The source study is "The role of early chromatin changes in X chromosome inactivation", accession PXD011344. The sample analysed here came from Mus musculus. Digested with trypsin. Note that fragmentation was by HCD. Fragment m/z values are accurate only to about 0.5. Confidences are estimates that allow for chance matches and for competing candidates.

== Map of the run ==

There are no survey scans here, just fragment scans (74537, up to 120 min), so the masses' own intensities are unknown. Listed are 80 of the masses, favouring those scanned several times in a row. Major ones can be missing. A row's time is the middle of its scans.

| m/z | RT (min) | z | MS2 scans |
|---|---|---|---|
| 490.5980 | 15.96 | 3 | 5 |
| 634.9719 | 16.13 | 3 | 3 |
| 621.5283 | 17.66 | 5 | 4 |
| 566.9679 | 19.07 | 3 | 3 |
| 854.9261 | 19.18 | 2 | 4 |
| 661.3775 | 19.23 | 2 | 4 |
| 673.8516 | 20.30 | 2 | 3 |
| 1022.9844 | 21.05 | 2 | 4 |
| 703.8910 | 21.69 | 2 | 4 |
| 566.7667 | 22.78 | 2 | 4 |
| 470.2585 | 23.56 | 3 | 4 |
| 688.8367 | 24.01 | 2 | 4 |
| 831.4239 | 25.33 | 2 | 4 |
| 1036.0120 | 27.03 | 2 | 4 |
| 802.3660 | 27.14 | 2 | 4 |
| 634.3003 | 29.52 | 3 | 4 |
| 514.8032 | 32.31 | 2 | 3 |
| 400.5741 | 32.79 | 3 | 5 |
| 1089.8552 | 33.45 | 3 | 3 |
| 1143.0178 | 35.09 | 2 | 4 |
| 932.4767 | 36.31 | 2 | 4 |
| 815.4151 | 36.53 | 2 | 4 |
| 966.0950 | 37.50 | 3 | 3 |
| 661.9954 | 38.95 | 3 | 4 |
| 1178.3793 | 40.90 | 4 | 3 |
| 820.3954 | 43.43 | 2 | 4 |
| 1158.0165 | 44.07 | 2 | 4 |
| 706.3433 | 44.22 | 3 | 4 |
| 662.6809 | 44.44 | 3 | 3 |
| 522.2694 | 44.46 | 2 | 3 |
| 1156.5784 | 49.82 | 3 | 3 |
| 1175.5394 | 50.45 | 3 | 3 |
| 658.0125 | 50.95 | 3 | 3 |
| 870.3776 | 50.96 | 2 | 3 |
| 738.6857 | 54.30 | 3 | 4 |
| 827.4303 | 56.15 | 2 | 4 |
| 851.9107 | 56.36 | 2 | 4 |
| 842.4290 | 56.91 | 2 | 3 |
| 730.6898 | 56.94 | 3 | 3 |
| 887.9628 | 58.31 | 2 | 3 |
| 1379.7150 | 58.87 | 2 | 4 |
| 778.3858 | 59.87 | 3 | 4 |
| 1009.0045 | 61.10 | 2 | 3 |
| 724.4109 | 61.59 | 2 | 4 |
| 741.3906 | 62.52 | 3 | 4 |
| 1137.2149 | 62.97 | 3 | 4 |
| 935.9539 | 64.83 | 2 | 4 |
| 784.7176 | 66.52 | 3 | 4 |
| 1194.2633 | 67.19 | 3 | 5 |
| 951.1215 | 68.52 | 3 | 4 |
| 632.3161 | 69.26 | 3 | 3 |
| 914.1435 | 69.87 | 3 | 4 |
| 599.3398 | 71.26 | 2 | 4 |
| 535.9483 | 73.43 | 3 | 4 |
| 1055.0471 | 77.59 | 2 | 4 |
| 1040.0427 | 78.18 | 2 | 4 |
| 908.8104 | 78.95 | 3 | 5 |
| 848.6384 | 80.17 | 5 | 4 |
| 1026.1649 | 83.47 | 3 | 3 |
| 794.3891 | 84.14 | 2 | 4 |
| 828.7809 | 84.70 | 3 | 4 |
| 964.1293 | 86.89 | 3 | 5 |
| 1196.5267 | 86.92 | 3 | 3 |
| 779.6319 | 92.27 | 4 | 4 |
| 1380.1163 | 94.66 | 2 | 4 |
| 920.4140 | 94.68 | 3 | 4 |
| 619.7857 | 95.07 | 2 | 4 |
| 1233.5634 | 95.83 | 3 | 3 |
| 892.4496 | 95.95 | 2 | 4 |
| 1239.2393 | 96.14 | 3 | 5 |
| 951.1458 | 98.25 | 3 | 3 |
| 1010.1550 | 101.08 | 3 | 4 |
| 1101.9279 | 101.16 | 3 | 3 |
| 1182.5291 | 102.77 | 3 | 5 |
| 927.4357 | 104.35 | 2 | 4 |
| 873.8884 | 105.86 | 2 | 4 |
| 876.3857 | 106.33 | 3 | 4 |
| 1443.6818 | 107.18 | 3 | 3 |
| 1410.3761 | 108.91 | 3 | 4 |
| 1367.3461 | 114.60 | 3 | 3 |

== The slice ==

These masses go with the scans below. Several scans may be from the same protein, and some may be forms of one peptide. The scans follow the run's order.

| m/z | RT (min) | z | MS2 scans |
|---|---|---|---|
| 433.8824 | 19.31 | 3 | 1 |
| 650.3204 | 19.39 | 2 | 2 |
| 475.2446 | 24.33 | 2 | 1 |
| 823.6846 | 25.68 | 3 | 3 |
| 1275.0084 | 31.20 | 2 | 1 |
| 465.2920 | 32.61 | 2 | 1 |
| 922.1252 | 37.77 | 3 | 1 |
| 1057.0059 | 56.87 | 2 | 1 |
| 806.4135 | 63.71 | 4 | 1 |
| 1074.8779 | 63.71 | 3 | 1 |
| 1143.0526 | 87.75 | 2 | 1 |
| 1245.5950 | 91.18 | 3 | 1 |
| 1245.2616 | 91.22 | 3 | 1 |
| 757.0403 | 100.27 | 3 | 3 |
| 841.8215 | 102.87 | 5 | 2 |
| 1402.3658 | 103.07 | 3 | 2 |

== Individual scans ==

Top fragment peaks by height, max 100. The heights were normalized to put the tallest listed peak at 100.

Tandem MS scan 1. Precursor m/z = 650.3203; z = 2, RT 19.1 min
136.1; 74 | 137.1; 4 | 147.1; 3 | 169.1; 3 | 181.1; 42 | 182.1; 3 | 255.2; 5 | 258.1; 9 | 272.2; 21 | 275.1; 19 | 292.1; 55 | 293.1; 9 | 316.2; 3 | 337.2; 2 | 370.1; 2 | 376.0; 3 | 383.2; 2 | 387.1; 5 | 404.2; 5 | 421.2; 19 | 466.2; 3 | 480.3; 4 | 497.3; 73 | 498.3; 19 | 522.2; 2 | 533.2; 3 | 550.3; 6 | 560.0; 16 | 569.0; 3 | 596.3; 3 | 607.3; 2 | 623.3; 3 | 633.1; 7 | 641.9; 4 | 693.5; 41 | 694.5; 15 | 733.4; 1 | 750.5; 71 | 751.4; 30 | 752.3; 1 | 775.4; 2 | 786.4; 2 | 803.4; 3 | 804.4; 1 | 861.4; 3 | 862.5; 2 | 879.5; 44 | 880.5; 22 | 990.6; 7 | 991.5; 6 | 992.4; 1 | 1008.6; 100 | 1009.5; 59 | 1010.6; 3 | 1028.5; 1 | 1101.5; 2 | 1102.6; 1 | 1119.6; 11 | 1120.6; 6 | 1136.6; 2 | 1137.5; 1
Marked peaks: y2 at 272.2, y4 at 497.3, y5 at 596.3, y6 at 693.5, y7 at 750.5, y8 at 879.5, y9 at 1008.6, y10^2 at 569.0, b2 at 292.1, b3 at 421.2, b4 at 550.3, b5 at 607.3, b7 at 803.4, b9 at 1028.5, y2-NH3 at 255.2, y3-NH3 at 383.2, y4-NH3 at 480.3, y7-NH3 at 733.4, y8-H2O at 861.4, y9-H2O at 990.6, y10-NH3 at 1119.6, y10-H2O^2 at 560.0, b2-NH3 at 275.1, b3-NH3 at 404.2, b4-NH3 at 533.2, b7-NH3 at 786.4, a4 at 522.2, a7 at 775.4, y4 iso1 at 498.3, y6 iso1 at 694.5, y7 iso1 at 751.4, b7 iso1 at 804.4, y8 iso1 at 880.5, y9 iso1 at 1009.5, y10-NH3 iso1 at 1120.6
Assignment: YQEEGPVPQPR
P(correct): 99%

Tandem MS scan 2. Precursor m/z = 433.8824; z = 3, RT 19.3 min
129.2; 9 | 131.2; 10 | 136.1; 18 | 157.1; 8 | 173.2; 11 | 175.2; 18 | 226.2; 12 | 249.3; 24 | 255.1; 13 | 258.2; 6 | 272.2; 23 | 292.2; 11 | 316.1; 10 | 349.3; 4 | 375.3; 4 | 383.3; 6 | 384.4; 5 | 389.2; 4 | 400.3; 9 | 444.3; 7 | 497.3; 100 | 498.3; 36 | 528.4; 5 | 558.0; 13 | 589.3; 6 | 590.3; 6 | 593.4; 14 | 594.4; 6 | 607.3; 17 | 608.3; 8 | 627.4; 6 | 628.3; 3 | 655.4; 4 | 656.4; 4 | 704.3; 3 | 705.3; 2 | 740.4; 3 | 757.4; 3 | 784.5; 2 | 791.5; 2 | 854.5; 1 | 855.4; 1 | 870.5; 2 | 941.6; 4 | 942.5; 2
Same neutral mass as scan 1, in a different charge state and at about the same time. Shared peaks include scan 1's b2, b5, y2 and y4.
Marked peaks: y1 at 175.2, y2 at 272.2, y3 at 400.3, y4 at 497.3, y4^2 at 249.3, b2 at 292.2, b5 at 607.3, b6 at 704.3, y1-H2O at 157.1, y2-NH3 at 255.1, y3-NH3 at 383.3, b5-H2O at 589.3, imm Y at 136.1, y4 iso1 at 498.3, b5 iso1 at 608.3
Assignment: YQEEGPVPQPR
P(correct): 99%

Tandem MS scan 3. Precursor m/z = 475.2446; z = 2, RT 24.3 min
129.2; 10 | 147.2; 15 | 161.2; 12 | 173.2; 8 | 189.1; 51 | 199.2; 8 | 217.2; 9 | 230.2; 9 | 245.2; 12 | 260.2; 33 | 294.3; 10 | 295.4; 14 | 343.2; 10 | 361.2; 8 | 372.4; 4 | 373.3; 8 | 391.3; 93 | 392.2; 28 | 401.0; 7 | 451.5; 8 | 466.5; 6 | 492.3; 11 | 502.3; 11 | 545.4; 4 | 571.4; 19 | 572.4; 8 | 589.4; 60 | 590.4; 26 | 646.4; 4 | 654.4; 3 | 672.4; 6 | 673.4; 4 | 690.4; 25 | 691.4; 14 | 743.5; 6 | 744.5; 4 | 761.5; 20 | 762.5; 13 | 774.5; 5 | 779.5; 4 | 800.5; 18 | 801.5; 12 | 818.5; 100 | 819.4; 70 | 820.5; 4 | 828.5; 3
Marked peaks: y1 at 147.2, y2 at 294.3, y3 at 391.3, y4 at 492.3, y5 at 589.4, y5^2 at 295.4, y6 at 690.4, y7 at 761.5, y8 at 818.5, b2 at 189.1, b3 at 260.2, b4 at 361.2, y1-H2O at 129.2, y3-H2O at 373.3, y5-H2O at 571.4, y6-H2O at 672.4, y7-H2O at 743.5, y7-H2O^2 at 372.4, y8-H2O at 800.5, b4-H2O at 343.2, a2 at 161.2, parent-H2O^2 at 466.5, y3 iso1 at 392.2, y5 iso1 at 590.4, y6 iso1 at 691.4, y7 iso1 at 762.5
Assignment: MGATPTPFK
P(correct): 99%

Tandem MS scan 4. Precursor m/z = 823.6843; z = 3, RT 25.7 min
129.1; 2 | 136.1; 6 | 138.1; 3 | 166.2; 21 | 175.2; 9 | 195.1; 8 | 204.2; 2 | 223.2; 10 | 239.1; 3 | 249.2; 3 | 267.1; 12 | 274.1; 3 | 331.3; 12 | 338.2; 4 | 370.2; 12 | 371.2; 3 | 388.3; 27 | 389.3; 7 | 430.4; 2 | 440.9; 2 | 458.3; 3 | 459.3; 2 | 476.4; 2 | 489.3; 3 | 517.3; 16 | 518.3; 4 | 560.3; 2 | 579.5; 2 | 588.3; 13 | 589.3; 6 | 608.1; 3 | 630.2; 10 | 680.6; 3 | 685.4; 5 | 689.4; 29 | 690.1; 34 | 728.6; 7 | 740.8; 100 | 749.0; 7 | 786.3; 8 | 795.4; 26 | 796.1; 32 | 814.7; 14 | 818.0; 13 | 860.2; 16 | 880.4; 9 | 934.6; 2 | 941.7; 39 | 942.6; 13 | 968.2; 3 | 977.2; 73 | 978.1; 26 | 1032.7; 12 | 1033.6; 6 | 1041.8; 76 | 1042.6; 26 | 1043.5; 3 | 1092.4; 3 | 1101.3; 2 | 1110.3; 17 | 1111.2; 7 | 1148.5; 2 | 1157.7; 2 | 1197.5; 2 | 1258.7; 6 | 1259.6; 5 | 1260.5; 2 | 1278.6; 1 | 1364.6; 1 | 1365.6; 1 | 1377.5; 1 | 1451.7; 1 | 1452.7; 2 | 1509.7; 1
Marked peaks: y1 at 175.2, y2 at 331.3, y2^2 at 166.2, y10 at 1157.7, y11^2 at 608.1, y12^2 at 689.4, y15^2 at 860.2, y16^2 at 941.7, y17^2 at 977.2, y18^2 at 1041.8, y19^2 at 1110.3, y19^3 at 740.8, b3 at 388.3, b4 at 517.3, b5 at 588.3, b9 at 1092.4, b12^2 at 685.4, y12-H2O^2 at 680.6, y17-H2O^2 at 968.2, y18-H2O^2 at 1032.7, b3-H2O at 370.2, a2 at 223.2, y14^2 or b14^2 at 795.4, y7 or b7 at 880.4, parent-H2O^3 at 818.0, imm Y at 136.1, b3-H2O iso1 at 371.2, b3 iso1 at 389.3, b4 iso1 at 518.3, b5 iso1 at 589.3
Assignment: SYHEAYEPDYGGGYSPSYDRR
P(correct): 99%

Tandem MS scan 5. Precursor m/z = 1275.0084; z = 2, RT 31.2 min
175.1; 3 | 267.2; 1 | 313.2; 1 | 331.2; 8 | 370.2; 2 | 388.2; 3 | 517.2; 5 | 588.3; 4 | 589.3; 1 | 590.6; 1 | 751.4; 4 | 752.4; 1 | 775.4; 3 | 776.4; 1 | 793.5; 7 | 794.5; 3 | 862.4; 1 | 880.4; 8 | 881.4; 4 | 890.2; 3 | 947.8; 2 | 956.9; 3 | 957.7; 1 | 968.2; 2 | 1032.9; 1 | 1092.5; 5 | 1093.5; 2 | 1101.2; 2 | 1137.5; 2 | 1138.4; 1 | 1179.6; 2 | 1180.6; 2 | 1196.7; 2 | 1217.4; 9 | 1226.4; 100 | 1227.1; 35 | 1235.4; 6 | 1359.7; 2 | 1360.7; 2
Compared with scan 4, the neutral mass is about 79.97 Da heavier. The peaks in common include scan 4's b3, b4, b5, b9, y1 and y2.
Marked peaks: y1 at 175.1, y2 at 331.2, y6 at 793.5, y9 at 1180.6, b3 at 388.2, b4 at 517.2, b5 at 588.3, b6 at 751.4, b7 at 880.4, b9 at 1092.5, y2-H2O at 313.2, y6-H2O at 775.4, y11-H3PO4 at 1196.7, y12-H3PO4 at 1359.7, y17-H3PO4^2 at 968.2, parent-H3PO4^2 at 1226.4, b5 iso1 at 589.3, b6 iso1 at 752.4, y6 iso1 at 794.5, b7 iso1 at 881.4, b9 iso1 at 1093.5, y12-H3PO4 iso1 at 1360.7
Assignment: SYHEAYEPDYGGGYS(ph)PSYDRR
P(correct): 90%
Other possibilities: SYHEAYEPDYGGGYSPS(ph)YDRR 10%

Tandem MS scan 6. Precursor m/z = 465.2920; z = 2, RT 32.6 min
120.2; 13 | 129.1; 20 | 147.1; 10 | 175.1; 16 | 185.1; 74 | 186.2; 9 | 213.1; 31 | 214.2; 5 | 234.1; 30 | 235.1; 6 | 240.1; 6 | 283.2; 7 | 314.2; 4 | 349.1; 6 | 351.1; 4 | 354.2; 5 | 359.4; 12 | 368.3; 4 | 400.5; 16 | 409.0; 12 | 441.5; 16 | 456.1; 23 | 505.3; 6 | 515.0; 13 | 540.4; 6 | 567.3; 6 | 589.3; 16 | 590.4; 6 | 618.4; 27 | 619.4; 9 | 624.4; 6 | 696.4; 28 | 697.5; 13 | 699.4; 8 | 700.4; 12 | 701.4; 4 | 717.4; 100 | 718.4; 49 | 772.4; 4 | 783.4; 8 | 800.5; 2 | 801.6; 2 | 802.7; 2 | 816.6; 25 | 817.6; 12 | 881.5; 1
Marked peaks: y1 at 147.1, y2 at 234.1, y3 at 349.1, y4 at 505.3, y5 at 618.4, y6 at 717.4, y6^2 at 359.4, y7 at 816.6, y7^2 at 409.0, b2 at 213.1, b6 at 696.4, b7 at 783.4, y1-H2O at 129.1, y6-H2O at 699.4, y6-NH3 at 700.4, a2 at 185.1, y5 iso1 at 619.4, b6 iso1 at 697.5, y6-NH3 iso1 at 701.4, y6 iso1 at 718.4, y7 iso1 at 817.6
Assignment: LVVLRDSK
P(correct): 99%

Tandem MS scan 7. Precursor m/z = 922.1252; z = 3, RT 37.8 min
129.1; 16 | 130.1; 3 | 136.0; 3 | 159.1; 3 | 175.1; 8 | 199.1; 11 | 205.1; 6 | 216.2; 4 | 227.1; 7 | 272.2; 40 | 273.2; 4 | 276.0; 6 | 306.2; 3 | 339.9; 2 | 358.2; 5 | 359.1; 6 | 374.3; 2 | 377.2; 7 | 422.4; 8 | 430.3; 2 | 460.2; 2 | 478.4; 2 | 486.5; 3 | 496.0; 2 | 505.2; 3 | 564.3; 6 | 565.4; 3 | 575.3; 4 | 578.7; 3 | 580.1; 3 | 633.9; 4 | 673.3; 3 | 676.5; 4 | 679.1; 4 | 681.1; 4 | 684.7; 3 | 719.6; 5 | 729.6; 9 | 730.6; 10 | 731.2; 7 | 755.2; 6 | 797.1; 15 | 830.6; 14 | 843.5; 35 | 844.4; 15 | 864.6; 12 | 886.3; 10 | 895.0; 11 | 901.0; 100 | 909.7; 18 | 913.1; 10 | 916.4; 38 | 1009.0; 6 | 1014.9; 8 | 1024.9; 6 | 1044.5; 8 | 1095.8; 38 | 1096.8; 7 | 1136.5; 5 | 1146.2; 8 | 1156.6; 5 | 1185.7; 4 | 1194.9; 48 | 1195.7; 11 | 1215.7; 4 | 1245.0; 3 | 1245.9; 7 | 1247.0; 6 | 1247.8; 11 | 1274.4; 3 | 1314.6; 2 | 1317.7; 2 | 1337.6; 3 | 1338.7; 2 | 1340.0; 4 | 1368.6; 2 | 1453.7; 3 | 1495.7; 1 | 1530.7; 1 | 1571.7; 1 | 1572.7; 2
Marked peaks: y1 at 175.1, y2 at 272.2, y6^2 at 358.2, y9 at 1044.5, y14^2 at 729.6, y15 at 1572.7, y18^2 at 909.7, y21^2 at 1095.8, y22^2 at 1146.2, y23^2 at 1194.9, y24^3 at 830.6, b2 at 205.1, b3 at 276.0, b4 at 377.2, b6 at 575.3, y23-H2O^2 at 1185.7, b4-H2O at 359.1, b16^2 or y23^3 at 797.1, parent-H2O^3 at 916.4
Assignment: M(ox)GATPTPFKSTGDITAAGVTEASREPR
P(correct): 99%

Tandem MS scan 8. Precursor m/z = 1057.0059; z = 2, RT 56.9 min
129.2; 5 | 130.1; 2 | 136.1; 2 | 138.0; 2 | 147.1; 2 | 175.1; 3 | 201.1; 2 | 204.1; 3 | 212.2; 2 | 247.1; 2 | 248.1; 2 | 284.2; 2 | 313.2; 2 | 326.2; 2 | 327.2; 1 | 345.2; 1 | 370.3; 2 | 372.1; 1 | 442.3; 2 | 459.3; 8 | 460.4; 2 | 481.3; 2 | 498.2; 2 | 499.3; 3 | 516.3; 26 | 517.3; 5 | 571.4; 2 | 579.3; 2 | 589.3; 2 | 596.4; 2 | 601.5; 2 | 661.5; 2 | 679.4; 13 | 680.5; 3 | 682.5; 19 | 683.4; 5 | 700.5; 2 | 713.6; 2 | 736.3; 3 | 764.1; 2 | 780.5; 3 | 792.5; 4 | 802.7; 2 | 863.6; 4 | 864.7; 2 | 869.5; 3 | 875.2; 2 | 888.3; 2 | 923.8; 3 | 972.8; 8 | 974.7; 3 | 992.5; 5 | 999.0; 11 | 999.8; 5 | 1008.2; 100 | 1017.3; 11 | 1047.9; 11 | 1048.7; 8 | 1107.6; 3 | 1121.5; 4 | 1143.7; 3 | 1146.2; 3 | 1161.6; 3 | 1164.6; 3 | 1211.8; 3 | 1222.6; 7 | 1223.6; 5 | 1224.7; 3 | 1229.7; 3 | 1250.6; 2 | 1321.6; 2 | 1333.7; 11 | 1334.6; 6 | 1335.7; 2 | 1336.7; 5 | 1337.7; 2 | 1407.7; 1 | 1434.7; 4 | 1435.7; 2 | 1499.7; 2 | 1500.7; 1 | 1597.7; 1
Marked peaks: y1 at 147.1, y4 at 459.3, y6 at 679.4, y7 at 792.5, y8 at 863.6, y9 at 992.5, y10 at 1107.6, y12 at 1333.7, b6 at 780.5, b9 at 1121.5, b10 at 1250.6, b11 at 1321.6, b12 at 1434.7, y1-H2O at 129.2, b6-H3PO4 at 682.5, b11-H3PO4 at 1223.6, b12-H3PO4 at 1336.7, a10 at 1222.6, y5 or b4 at 516.3, parent-H3PO4^2 at 1008.2, parent-H2O^2 at 1047.9, imm Y at 136.1, y4 iso1 at 460.4, y6 iso1 at 680.5, b6-H3PO4 iso1 at 683.4, y8 iso1 at 864.7, b11-H3PO4 iso1 at 1224.7, y12 iso1 at 1334.6, b12-H3PO4 iso1 at 1337.7, b12 iso1 at 1435.7
Assignment: VFLRPS(ph)PEDEAIYGPNTK
P(correct): 75%

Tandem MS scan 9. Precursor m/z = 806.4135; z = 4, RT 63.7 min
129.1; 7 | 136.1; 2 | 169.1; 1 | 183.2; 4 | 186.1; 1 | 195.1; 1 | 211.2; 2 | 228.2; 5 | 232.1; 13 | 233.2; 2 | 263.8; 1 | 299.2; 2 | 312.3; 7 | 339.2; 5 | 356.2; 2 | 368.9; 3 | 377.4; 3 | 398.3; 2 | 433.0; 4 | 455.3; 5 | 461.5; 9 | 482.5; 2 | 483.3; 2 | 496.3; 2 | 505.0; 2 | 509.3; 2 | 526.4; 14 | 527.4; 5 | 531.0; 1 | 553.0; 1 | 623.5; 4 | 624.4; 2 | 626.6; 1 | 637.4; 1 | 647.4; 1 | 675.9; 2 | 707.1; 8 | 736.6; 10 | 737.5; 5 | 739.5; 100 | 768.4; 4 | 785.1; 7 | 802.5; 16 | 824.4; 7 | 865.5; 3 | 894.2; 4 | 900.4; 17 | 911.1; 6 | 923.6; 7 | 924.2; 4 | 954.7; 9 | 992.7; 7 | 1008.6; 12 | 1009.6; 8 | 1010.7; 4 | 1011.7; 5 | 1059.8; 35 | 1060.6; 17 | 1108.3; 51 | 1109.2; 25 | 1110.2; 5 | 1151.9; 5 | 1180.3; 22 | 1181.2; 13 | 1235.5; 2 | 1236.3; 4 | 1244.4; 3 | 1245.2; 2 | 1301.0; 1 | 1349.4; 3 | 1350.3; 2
Marked peaks: y2 at 232.1, y7 at 865.5, y13^2 at 785.1, y15^2 at 911.1, y18^2 at 1059.8, y18^3 at 707.1, y19^2 at 1108.3, y20^2 at 1151.9, y21^2 at 1180.3, y22^2 at 1244.4, y24^2 at 1349.4, y25^3 at 923.6, b4 at 455.3, b5 at 526.4, b7 at 736.6, b7^2 at 368.9, b9^2 at 461.5, b10 at 1008.6, b10^2 at 505.0, b23^2 at 1236.3, b3-NH3 at 339.2, b5-NH3 at 509.3, y16^2 or b18-H2O^2 at 954.7, b5 iso1 at 527.4, b7 iso1 at 737.5, b10 iso1 at 1009.6
Assignment: KVQVAPLQGSPPLSHDDRGFEVIEEFDGR
P(correct): 99%

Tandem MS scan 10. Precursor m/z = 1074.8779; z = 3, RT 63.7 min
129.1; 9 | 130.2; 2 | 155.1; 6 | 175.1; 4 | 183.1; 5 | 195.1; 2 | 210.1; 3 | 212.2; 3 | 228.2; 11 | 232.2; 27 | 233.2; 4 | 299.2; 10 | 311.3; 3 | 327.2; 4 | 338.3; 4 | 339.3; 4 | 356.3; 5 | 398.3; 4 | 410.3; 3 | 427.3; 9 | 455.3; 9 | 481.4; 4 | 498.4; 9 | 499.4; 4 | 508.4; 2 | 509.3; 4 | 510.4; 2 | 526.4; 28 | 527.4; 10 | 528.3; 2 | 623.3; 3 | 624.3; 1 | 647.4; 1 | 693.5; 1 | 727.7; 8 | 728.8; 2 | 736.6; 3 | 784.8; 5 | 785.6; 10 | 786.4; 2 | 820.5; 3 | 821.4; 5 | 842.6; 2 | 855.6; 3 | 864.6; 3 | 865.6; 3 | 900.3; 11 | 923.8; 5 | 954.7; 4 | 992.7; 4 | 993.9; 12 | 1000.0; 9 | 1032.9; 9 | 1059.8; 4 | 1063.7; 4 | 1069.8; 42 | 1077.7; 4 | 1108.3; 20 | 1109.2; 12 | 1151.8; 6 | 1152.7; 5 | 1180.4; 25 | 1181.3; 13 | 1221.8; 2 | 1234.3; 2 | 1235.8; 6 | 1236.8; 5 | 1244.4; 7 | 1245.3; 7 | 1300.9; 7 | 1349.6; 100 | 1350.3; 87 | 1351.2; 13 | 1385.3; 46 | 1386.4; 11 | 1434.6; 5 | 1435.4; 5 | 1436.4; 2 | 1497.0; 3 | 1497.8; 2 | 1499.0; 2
Same neutral mass as scan 9, in a different charge state and at about the same time. The peaks in common include that scan's b7, y2, y18^2, y19^2, y20^2, y21^2, y22^2 and y24^2.
Marked peaks: y1 at 175.1, y2 at 232.2, y12^2 at 727.7, y14^2 at 842.6, y18^2 at 1059.8, y19^2 at 1108.3, y20^2 at 1151.8, y21^2 at 1180.4, y22^2 at 1244.4, y24^2 at 1349.6, y24^3 at 900.3, b2 at 228.2, b3 at 356.3, b4 at 455.3, b5 at 526.4, b7 at 736.6, b8 at 864.6, b2-H2O at 210.1, b3-H2O at 338.3, b3-NH3 at 339.3, b5-NH3 at 509.3, a4 at 427.3, a5 at 498.4, a11 at 1077.7, b5-NH3 iso1 at 510.4, b5 iso1 at 527.4
Assignment: KVQVAPLQGSPPLSHDDRGFEVIEEFDGR
P(correct): 99%

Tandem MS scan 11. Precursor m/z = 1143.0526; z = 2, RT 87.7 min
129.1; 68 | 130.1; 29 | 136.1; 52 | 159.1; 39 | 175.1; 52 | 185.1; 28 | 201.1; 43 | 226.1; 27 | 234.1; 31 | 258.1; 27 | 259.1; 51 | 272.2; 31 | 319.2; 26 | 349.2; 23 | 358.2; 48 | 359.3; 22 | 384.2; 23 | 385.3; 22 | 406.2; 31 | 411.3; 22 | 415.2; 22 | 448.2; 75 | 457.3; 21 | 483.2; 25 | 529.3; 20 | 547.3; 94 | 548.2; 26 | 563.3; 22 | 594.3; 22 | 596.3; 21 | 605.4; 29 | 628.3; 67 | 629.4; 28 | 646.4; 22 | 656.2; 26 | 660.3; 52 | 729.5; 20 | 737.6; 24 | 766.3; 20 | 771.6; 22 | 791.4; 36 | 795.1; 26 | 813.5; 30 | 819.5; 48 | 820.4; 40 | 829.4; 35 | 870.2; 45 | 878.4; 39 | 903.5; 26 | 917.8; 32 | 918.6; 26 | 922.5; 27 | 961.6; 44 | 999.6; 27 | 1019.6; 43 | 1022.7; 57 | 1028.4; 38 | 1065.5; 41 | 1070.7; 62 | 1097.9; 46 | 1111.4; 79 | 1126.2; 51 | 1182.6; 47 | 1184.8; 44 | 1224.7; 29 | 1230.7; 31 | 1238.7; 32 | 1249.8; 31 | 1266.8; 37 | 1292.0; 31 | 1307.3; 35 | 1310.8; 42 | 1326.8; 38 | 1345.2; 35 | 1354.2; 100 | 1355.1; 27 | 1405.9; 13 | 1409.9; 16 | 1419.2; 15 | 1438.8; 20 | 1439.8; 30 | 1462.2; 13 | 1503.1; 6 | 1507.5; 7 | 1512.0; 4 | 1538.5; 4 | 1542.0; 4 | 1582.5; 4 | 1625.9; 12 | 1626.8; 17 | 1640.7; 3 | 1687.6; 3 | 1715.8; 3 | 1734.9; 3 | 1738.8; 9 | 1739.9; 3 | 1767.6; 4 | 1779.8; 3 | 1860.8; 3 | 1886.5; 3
Marked peaks: y2 at 234.1, y3 at 349.2, y5 at 605.4, y7 at 819.5, y8 at 918.6, y9 at 1019.6, y10 at 1182.6, y11 at 1310.8, y11^2 at 656.2, y12 at 1439.8, y13 at 1625.9, y13^2 at 813.5, y14 at 1738.8, y14^2 at 870.2, b2 at 319.2, b3 at 448.2, b4 at 547.3, b5 at 660.3, y1-H2O at 129.1, b4-H2O at 529.3, imm Y at 136.1, imm W at 159.1, b4 iso1 at 548.2, y14 iso1 at 1739.9
Assignment: (ac)-M(ox)EEVIWEQYTVTLQKDSK
P(correct): 99%

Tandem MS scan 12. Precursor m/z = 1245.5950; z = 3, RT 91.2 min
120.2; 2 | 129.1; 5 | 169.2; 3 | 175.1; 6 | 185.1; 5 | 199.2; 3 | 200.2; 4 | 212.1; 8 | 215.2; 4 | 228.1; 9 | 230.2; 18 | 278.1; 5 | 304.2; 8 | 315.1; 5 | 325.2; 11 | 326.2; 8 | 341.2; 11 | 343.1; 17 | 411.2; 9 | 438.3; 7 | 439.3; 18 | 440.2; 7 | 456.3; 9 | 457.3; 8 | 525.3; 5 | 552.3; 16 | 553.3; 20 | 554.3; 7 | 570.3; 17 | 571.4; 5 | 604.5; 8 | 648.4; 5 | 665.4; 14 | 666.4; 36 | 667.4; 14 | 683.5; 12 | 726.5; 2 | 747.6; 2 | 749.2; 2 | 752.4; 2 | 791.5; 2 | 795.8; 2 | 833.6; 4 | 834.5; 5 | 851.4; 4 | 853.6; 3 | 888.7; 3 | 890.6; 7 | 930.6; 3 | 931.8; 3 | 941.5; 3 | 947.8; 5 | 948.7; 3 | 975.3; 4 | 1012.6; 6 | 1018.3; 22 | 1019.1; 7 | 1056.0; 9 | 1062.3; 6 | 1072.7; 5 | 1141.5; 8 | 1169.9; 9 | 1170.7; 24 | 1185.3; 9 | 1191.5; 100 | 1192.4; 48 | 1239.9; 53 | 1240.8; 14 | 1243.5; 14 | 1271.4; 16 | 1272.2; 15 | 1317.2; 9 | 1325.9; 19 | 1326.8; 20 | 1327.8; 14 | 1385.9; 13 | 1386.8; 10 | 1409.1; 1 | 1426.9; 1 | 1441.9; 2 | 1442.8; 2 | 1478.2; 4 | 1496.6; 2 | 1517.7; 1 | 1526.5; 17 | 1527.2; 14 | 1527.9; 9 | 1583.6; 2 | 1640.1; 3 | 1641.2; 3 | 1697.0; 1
Marked peaks: y1 at 175.1, y2 at 304.2, y12^2 at 726.5, y20^2 at 1170.7, y22^2 at 1271.4, y24^2 at 1385.9, y26^2 at 1478.2, y27^2 at 1526.5, y27^3 at 1018.3, y28^3 at 1056.0, b2 at 230.2, b3 at 343.1, b4 at 456.3, b5 at 570.3, b6 at 683.5, y10-H2O at 1191.5, b2-H2O at 212.1, b3-H2O at 325.2, b4-H2O at 438.3, b4-NH3 at 439.3, b5-H2O at 552.3, b5-NH3 at 553.3, b6-H2O at 665.4, b6-NH3 at 666.4, a3 at 315.1, parent-H2O^3 at 1239.9, imm F at 120.2, b4-NH3 iso1 at 440.2, b5-NH3 iso1 at 554.3, b5 iso1 at 571.4, b6-NH3 iso1 at 667.4, y10-H2O iso1 at 1192.4
Assignment: QTLINIPALNDSDSEVEDISEIESN(deam)RSFSPEER
P(correct): 40%
Other possibilities: QTLINIPALNDSDSEVEDISEIESNRSFSPEER isolated at M+1 20%; QTLINIPALN(deam)DSDSEVEDISEIESNRSFSPEER 10%

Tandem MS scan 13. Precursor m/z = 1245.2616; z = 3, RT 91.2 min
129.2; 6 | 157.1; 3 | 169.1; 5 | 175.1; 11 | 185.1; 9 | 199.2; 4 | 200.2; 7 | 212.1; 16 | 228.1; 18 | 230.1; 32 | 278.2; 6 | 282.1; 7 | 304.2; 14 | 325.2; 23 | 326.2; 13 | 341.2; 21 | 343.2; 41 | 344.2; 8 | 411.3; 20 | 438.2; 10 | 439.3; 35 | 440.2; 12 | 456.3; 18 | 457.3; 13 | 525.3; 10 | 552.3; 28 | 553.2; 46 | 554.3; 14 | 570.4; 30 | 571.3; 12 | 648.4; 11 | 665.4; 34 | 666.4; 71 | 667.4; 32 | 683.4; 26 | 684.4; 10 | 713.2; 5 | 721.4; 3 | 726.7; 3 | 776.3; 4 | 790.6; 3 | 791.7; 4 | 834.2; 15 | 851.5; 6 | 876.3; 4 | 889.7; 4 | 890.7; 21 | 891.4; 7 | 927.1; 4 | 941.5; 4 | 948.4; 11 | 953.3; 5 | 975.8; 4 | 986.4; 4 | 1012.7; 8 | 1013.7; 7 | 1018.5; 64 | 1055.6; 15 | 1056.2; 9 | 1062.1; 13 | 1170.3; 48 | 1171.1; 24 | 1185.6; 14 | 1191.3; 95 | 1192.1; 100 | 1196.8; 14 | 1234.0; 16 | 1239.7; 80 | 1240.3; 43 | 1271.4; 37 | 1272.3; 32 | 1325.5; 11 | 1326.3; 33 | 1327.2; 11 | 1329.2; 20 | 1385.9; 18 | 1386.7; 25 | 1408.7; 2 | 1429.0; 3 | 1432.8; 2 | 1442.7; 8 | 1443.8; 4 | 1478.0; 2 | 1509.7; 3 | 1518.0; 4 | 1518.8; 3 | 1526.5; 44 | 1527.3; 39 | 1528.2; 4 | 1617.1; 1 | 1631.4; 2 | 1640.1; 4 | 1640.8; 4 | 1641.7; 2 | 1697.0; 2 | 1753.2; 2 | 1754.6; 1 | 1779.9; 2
Marked peaks: y1 at 175.1, y2 at 304.2, y13^2 at 790.6, y14^2 at 834.2, y15 at 1779.9, y15^2 at 890.7, y16^2 at 948.4, y17^2 at 1012.7, y18^2 at 1062.1, y20^2 at 1170.3, y22^2 at 1271.4, y24^2 at 1385.9, y26^2 at 1478.0, y27^2 at 1526.5, y28^3 at 1055.6, y29^2 at 1640.1, b2 at 230.1, b3 at 343.2, b4 at 456.3, b5 at 570.4, b6 at 683.4, y1-H2O at 157.1, y12-H2O at 1432.8, b2-H2O at 212.1, b3-H2O at 325.2, b4-H2O at 438.2, b4-NH3 at 439.3, b5-H2O at 552.3, b5-NH3 at 553.2, b6-H2O at 665.4, b6-NH3 at 666.4, b4-NH3 iso1 at 440.2, b5-NH3 iso1 at 554.3, b5 iso1 at 571.3, b6-NH3 iso1 at 667.4, b6 iso1 at 684.4
Assignment: QTLINIPALNDSDSEVEDISEIESNRSFSPEER
P(correct): 99%

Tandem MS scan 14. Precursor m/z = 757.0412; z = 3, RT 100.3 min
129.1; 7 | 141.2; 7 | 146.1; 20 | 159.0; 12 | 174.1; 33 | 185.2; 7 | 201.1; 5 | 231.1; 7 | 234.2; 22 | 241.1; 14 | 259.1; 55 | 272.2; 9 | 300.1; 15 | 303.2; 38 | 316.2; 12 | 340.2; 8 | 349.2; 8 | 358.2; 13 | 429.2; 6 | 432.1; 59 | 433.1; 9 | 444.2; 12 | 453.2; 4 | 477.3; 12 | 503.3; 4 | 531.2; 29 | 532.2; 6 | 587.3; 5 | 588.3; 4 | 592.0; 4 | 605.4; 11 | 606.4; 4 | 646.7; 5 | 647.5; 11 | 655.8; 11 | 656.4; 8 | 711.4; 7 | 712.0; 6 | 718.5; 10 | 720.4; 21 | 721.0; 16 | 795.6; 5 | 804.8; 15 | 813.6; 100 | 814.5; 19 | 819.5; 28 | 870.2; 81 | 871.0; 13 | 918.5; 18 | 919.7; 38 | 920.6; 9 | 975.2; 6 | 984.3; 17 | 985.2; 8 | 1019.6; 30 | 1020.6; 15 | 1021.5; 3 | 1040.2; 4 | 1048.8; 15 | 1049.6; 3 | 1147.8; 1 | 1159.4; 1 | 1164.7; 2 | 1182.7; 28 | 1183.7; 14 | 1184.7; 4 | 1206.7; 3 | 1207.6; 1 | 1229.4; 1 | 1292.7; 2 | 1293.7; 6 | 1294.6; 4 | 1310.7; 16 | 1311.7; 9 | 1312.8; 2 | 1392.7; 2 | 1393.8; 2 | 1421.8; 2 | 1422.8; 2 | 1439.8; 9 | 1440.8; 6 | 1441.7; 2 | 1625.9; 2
Compared with scan 11, the neutral mass is about 15.99 Da lighter. Shared peaks include scan 11's y9, y10, y11, y11^2, y12, y13, y13^2 and y14^2. Shifted by that mass: scan 11's b2 to 303.2, b3 to 432.1, b4 to 531.2.
Marked peaks: y2 at 234.2, y3 at 349.2, y4 at 477.3, y5 at 605.4, y6 at 718.5, y7 at 819.5, y8 at 918.5, y9 at 1019.6, y10 at 1182.7, y10^2 at 592.0, y11 at 1310.7, y11^2 at 655.8, y12 at 1439.8, y12^2 at 720.4, y13 at 1625.9, y13^2 at 813.6, y14^2 at 870.2, y15^2 at 919.7, y16^2 at 984.3, y17^2 at 1048.8, b1 at 174.1, b2 at 303.2, b3 at 432.1, b4 at 531.2, y1-H2O at 129.1, y5-H2O at 587.3, y10-H2O at 1164.7, y11-H2O at 1292.7, y11-NH3 at 1293.7, y12-H2O^2 at 711.4, a1 at 146.1, a4 at 503.3, imm W at 159.0, b3 iso1 at 433.1, b4 iso1 at 532.2, y5 iso1 at 606.4, y9 iso1 at 1020.6, y10 iso1 at 1183.7, y11-NH3 iso1 at 1294.6, y11 iso1 at 1311.7, y12 iso1 at 1440.8
Assignment: (ac)-MEEVIWEQYTVTLQKDSK
P(correct): 99%

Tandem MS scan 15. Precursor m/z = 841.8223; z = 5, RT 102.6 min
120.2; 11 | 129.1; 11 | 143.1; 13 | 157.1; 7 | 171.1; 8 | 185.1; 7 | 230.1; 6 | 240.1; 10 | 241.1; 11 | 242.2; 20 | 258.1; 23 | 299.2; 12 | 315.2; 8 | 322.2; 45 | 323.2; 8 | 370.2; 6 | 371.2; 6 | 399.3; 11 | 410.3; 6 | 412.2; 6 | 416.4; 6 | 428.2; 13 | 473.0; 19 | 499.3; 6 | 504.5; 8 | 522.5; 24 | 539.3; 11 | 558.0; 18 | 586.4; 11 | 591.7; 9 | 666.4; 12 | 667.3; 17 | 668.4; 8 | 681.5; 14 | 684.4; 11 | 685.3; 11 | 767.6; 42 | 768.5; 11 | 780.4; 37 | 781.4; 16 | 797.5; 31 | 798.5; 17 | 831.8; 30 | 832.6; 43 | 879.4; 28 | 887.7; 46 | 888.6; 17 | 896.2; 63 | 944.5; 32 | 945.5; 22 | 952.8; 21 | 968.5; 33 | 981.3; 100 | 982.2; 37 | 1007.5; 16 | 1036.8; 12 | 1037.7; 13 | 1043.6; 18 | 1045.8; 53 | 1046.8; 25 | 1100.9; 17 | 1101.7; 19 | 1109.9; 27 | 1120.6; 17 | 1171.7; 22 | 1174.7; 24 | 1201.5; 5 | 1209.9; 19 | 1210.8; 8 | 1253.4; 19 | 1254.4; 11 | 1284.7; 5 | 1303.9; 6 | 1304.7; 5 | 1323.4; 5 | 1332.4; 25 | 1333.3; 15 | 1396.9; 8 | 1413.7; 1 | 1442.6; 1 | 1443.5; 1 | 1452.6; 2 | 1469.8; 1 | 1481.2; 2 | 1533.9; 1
Marked peaks: y2 at 322.2, y5 at 666.4, y6 at 780.4, y7 at 879.4, y8 at 1007.5, y8^2 at 504.5, y9 at 1120.6, y11^2 at 681.5, y13 at 1533.9, y13^2 at 767.6, y15^2 at 896.2, y16^2 at 952.8, y17^2 at 981.3, y18^2 at 1045.8, y19^2 at 1109.9, y21^2 at 1209.9, y22^2 at 1253.4, y23^2 at 1303.9, y24^2 at 1332.4, y25^2 at 1396.9, b2 at 185.1, b3 at 242.2, b4 at 299.2, b8 at 684.4, b9 at 797.5, b9^2 at 399.3, b10 at 944.5, b10^2 at 473.0, b11 at 1043.6, b11^2 at 522.5, b12^2 at 558.0, b13 at 1171.7, b13^2 at 586.4, b14 at 1284.7, y24-H2O^2 at 1323.4, b8-NH3 at 667.3, imm F at 120.2, b8-NH3 iso1 at 668.4, y6 iso1 at 781.4, b9 iso1 at 798.5, b10 iso1 at 945.5
Assignment: LAGGNDVGIFVAGIQEGTSAEQEGLQEGDQILKVNTQDFR isolated at M+1
P(correct): 65%
Other possibilities: LAGGNDVGIFVAGIQEGTSAEQEGLQ(deam)EGDQILKVNTQDFR 15%; LAGGNDVGIFVAGIQEGTSAEQ(deam)EGLQEGDQILKVNTQDFR 5%

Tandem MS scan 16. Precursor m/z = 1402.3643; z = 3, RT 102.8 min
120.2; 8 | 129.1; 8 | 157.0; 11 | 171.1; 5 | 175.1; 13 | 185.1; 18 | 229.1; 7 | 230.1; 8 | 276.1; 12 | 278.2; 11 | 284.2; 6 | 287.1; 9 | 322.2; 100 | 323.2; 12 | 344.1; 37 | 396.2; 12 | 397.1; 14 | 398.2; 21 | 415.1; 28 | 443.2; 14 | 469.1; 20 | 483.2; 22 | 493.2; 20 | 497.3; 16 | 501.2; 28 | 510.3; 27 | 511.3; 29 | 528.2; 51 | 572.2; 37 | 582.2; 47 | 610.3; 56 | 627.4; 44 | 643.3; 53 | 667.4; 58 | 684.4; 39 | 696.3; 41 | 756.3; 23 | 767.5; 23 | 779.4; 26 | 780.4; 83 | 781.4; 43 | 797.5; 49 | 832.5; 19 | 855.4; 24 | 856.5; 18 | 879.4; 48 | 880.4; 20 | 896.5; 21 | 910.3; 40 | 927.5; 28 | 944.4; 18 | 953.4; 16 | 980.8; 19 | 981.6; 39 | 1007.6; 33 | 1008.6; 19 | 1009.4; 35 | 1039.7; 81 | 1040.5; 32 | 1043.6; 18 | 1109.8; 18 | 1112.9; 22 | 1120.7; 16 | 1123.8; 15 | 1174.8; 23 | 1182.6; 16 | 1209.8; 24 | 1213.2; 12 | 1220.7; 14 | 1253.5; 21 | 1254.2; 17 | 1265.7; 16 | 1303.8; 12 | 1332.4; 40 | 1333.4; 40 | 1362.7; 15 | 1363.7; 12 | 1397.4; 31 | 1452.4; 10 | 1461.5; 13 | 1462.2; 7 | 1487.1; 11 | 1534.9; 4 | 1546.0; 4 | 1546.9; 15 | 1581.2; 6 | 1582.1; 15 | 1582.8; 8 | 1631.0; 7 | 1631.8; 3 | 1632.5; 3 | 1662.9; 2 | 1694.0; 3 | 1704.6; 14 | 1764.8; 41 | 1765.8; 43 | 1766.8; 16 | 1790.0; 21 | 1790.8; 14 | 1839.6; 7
Marked peaks: y1 at 175.1, y2 at 322.2, y5 at 667.4, y6 at 781.4, y7 at 880.4, y8 at 1008.6, y11 at 1362.7, y13 at 1534.9, y14^2 at 832.5, y15^2 at 896.5, y17^2 at 981.6, y22^2 at 1253.5, y25^2 at 1397.4, y26^2 at 1461.5, y29^2 at 1582.1, y30^2 at 1631.8, y33^2 at 1790.0, y34^2 at 1839.6, b2 at 185.1, b6 at 528.2, b7 at 627.4, b8 at 684.4, b9 at 797.5, b10 at 944.4, b11 at 1043.6, y26-H2O^2 at 1452.4, b5-NH3 at 396.2, b6-H2O at 510.3, b6-NH3 at 511.3, b7-NH3 at 610.3, b9-H2O at 779.4, b10-NH3 at 927.5, y20^2 or y32^3 at 1174.8, imm F at 120.2, y11 iso1 at 1363.7
Assignment: LAGGNDVGIFVAGIQEGTSAEQEGLQEGDQILKVNTQ(deam)DFR
P(correct): 55%
Other possibilities: LAGGNDVGIFVAGIQEGTSAEQEGLQEGDQ(deam)ILKVNTQDFR 35%; LAGGNDVGIFVAGIQEGTSAEQEGLQEGDQILKVN(deam)TQDFR 5%

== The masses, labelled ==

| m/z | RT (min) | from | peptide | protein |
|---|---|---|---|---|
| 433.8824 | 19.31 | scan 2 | YQEEGPVPQPR | Tjp2 |
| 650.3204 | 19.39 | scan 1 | YQEEGPVPQPR | Tjp2 |
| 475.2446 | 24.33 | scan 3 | MGATPTPFK | Tjp2 |
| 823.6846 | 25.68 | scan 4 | SYHEAYEPDYGGGYSPSYDRR | Tjp2 |
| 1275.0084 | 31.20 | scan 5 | SYHEAYEPDYGGGYS(ph)PSYDRR (site uncertain) | Tjp2 |
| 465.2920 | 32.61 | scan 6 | LVVLRDSK | Tjp2 |
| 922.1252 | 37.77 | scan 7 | M(ox)GATPTPFKSTGDITAAGVTEASREPR | Tjp2 |
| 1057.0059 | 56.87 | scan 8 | VFLRPS(ph)PEDEAIYGPNTK (uncertain) | Tjp2, if the peptide is right |
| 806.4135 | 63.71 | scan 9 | KVQVAPLQGSPPLSHDDRGFEVIEEFDGR | Tjp2 |
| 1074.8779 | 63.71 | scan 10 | KVQVAPLQGSPPLSHDDRGFEVIEEFDGR | Tjp2 |
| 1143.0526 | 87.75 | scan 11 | (ac)-M(ox)EEVIWEQYTVTLQKDSK | Tjp2 |
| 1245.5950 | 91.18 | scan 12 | QTLINIPALNDSDSEVEDISEIESN(deam)RSFSPEER (only a guess) | Tjp2, if the peptide is right |
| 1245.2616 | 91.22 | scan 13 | QTLINIPALNDSDSEVEDISEIESNRSFSPEER | Tjp2 |
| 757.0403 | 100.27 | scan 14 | (ac)-MEEVIWEQYTVTLQKDSK | Tjp2 |
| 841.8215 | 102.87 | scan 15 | LAGGNDVGIFVAGIQEGTSAEQEGLQEGDQILKVNTQDFR isolated at M+1 (modification uncertain) | Tjp2 |
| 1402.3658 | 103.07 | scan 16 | LAGGNDVGIFVAGIQEGTSAEQEGLQEGDQILKVNTQ(deam)DFR (site uncertain) | Tjp2 |

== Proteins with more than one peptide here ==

- Scans 1, 2, 3, 4, 5, 6, 7, 9, 10, 11, 13, 14, 15 and 16: 9 peptides of Tight junction protein 2 (Tjp2, Q9Z0U1). These scans cover residues 1-18, 98-126, 225-245, 359-399, 432-469 and 505-544 of its 1167 residues. Scans 8 and 12 may belong here too.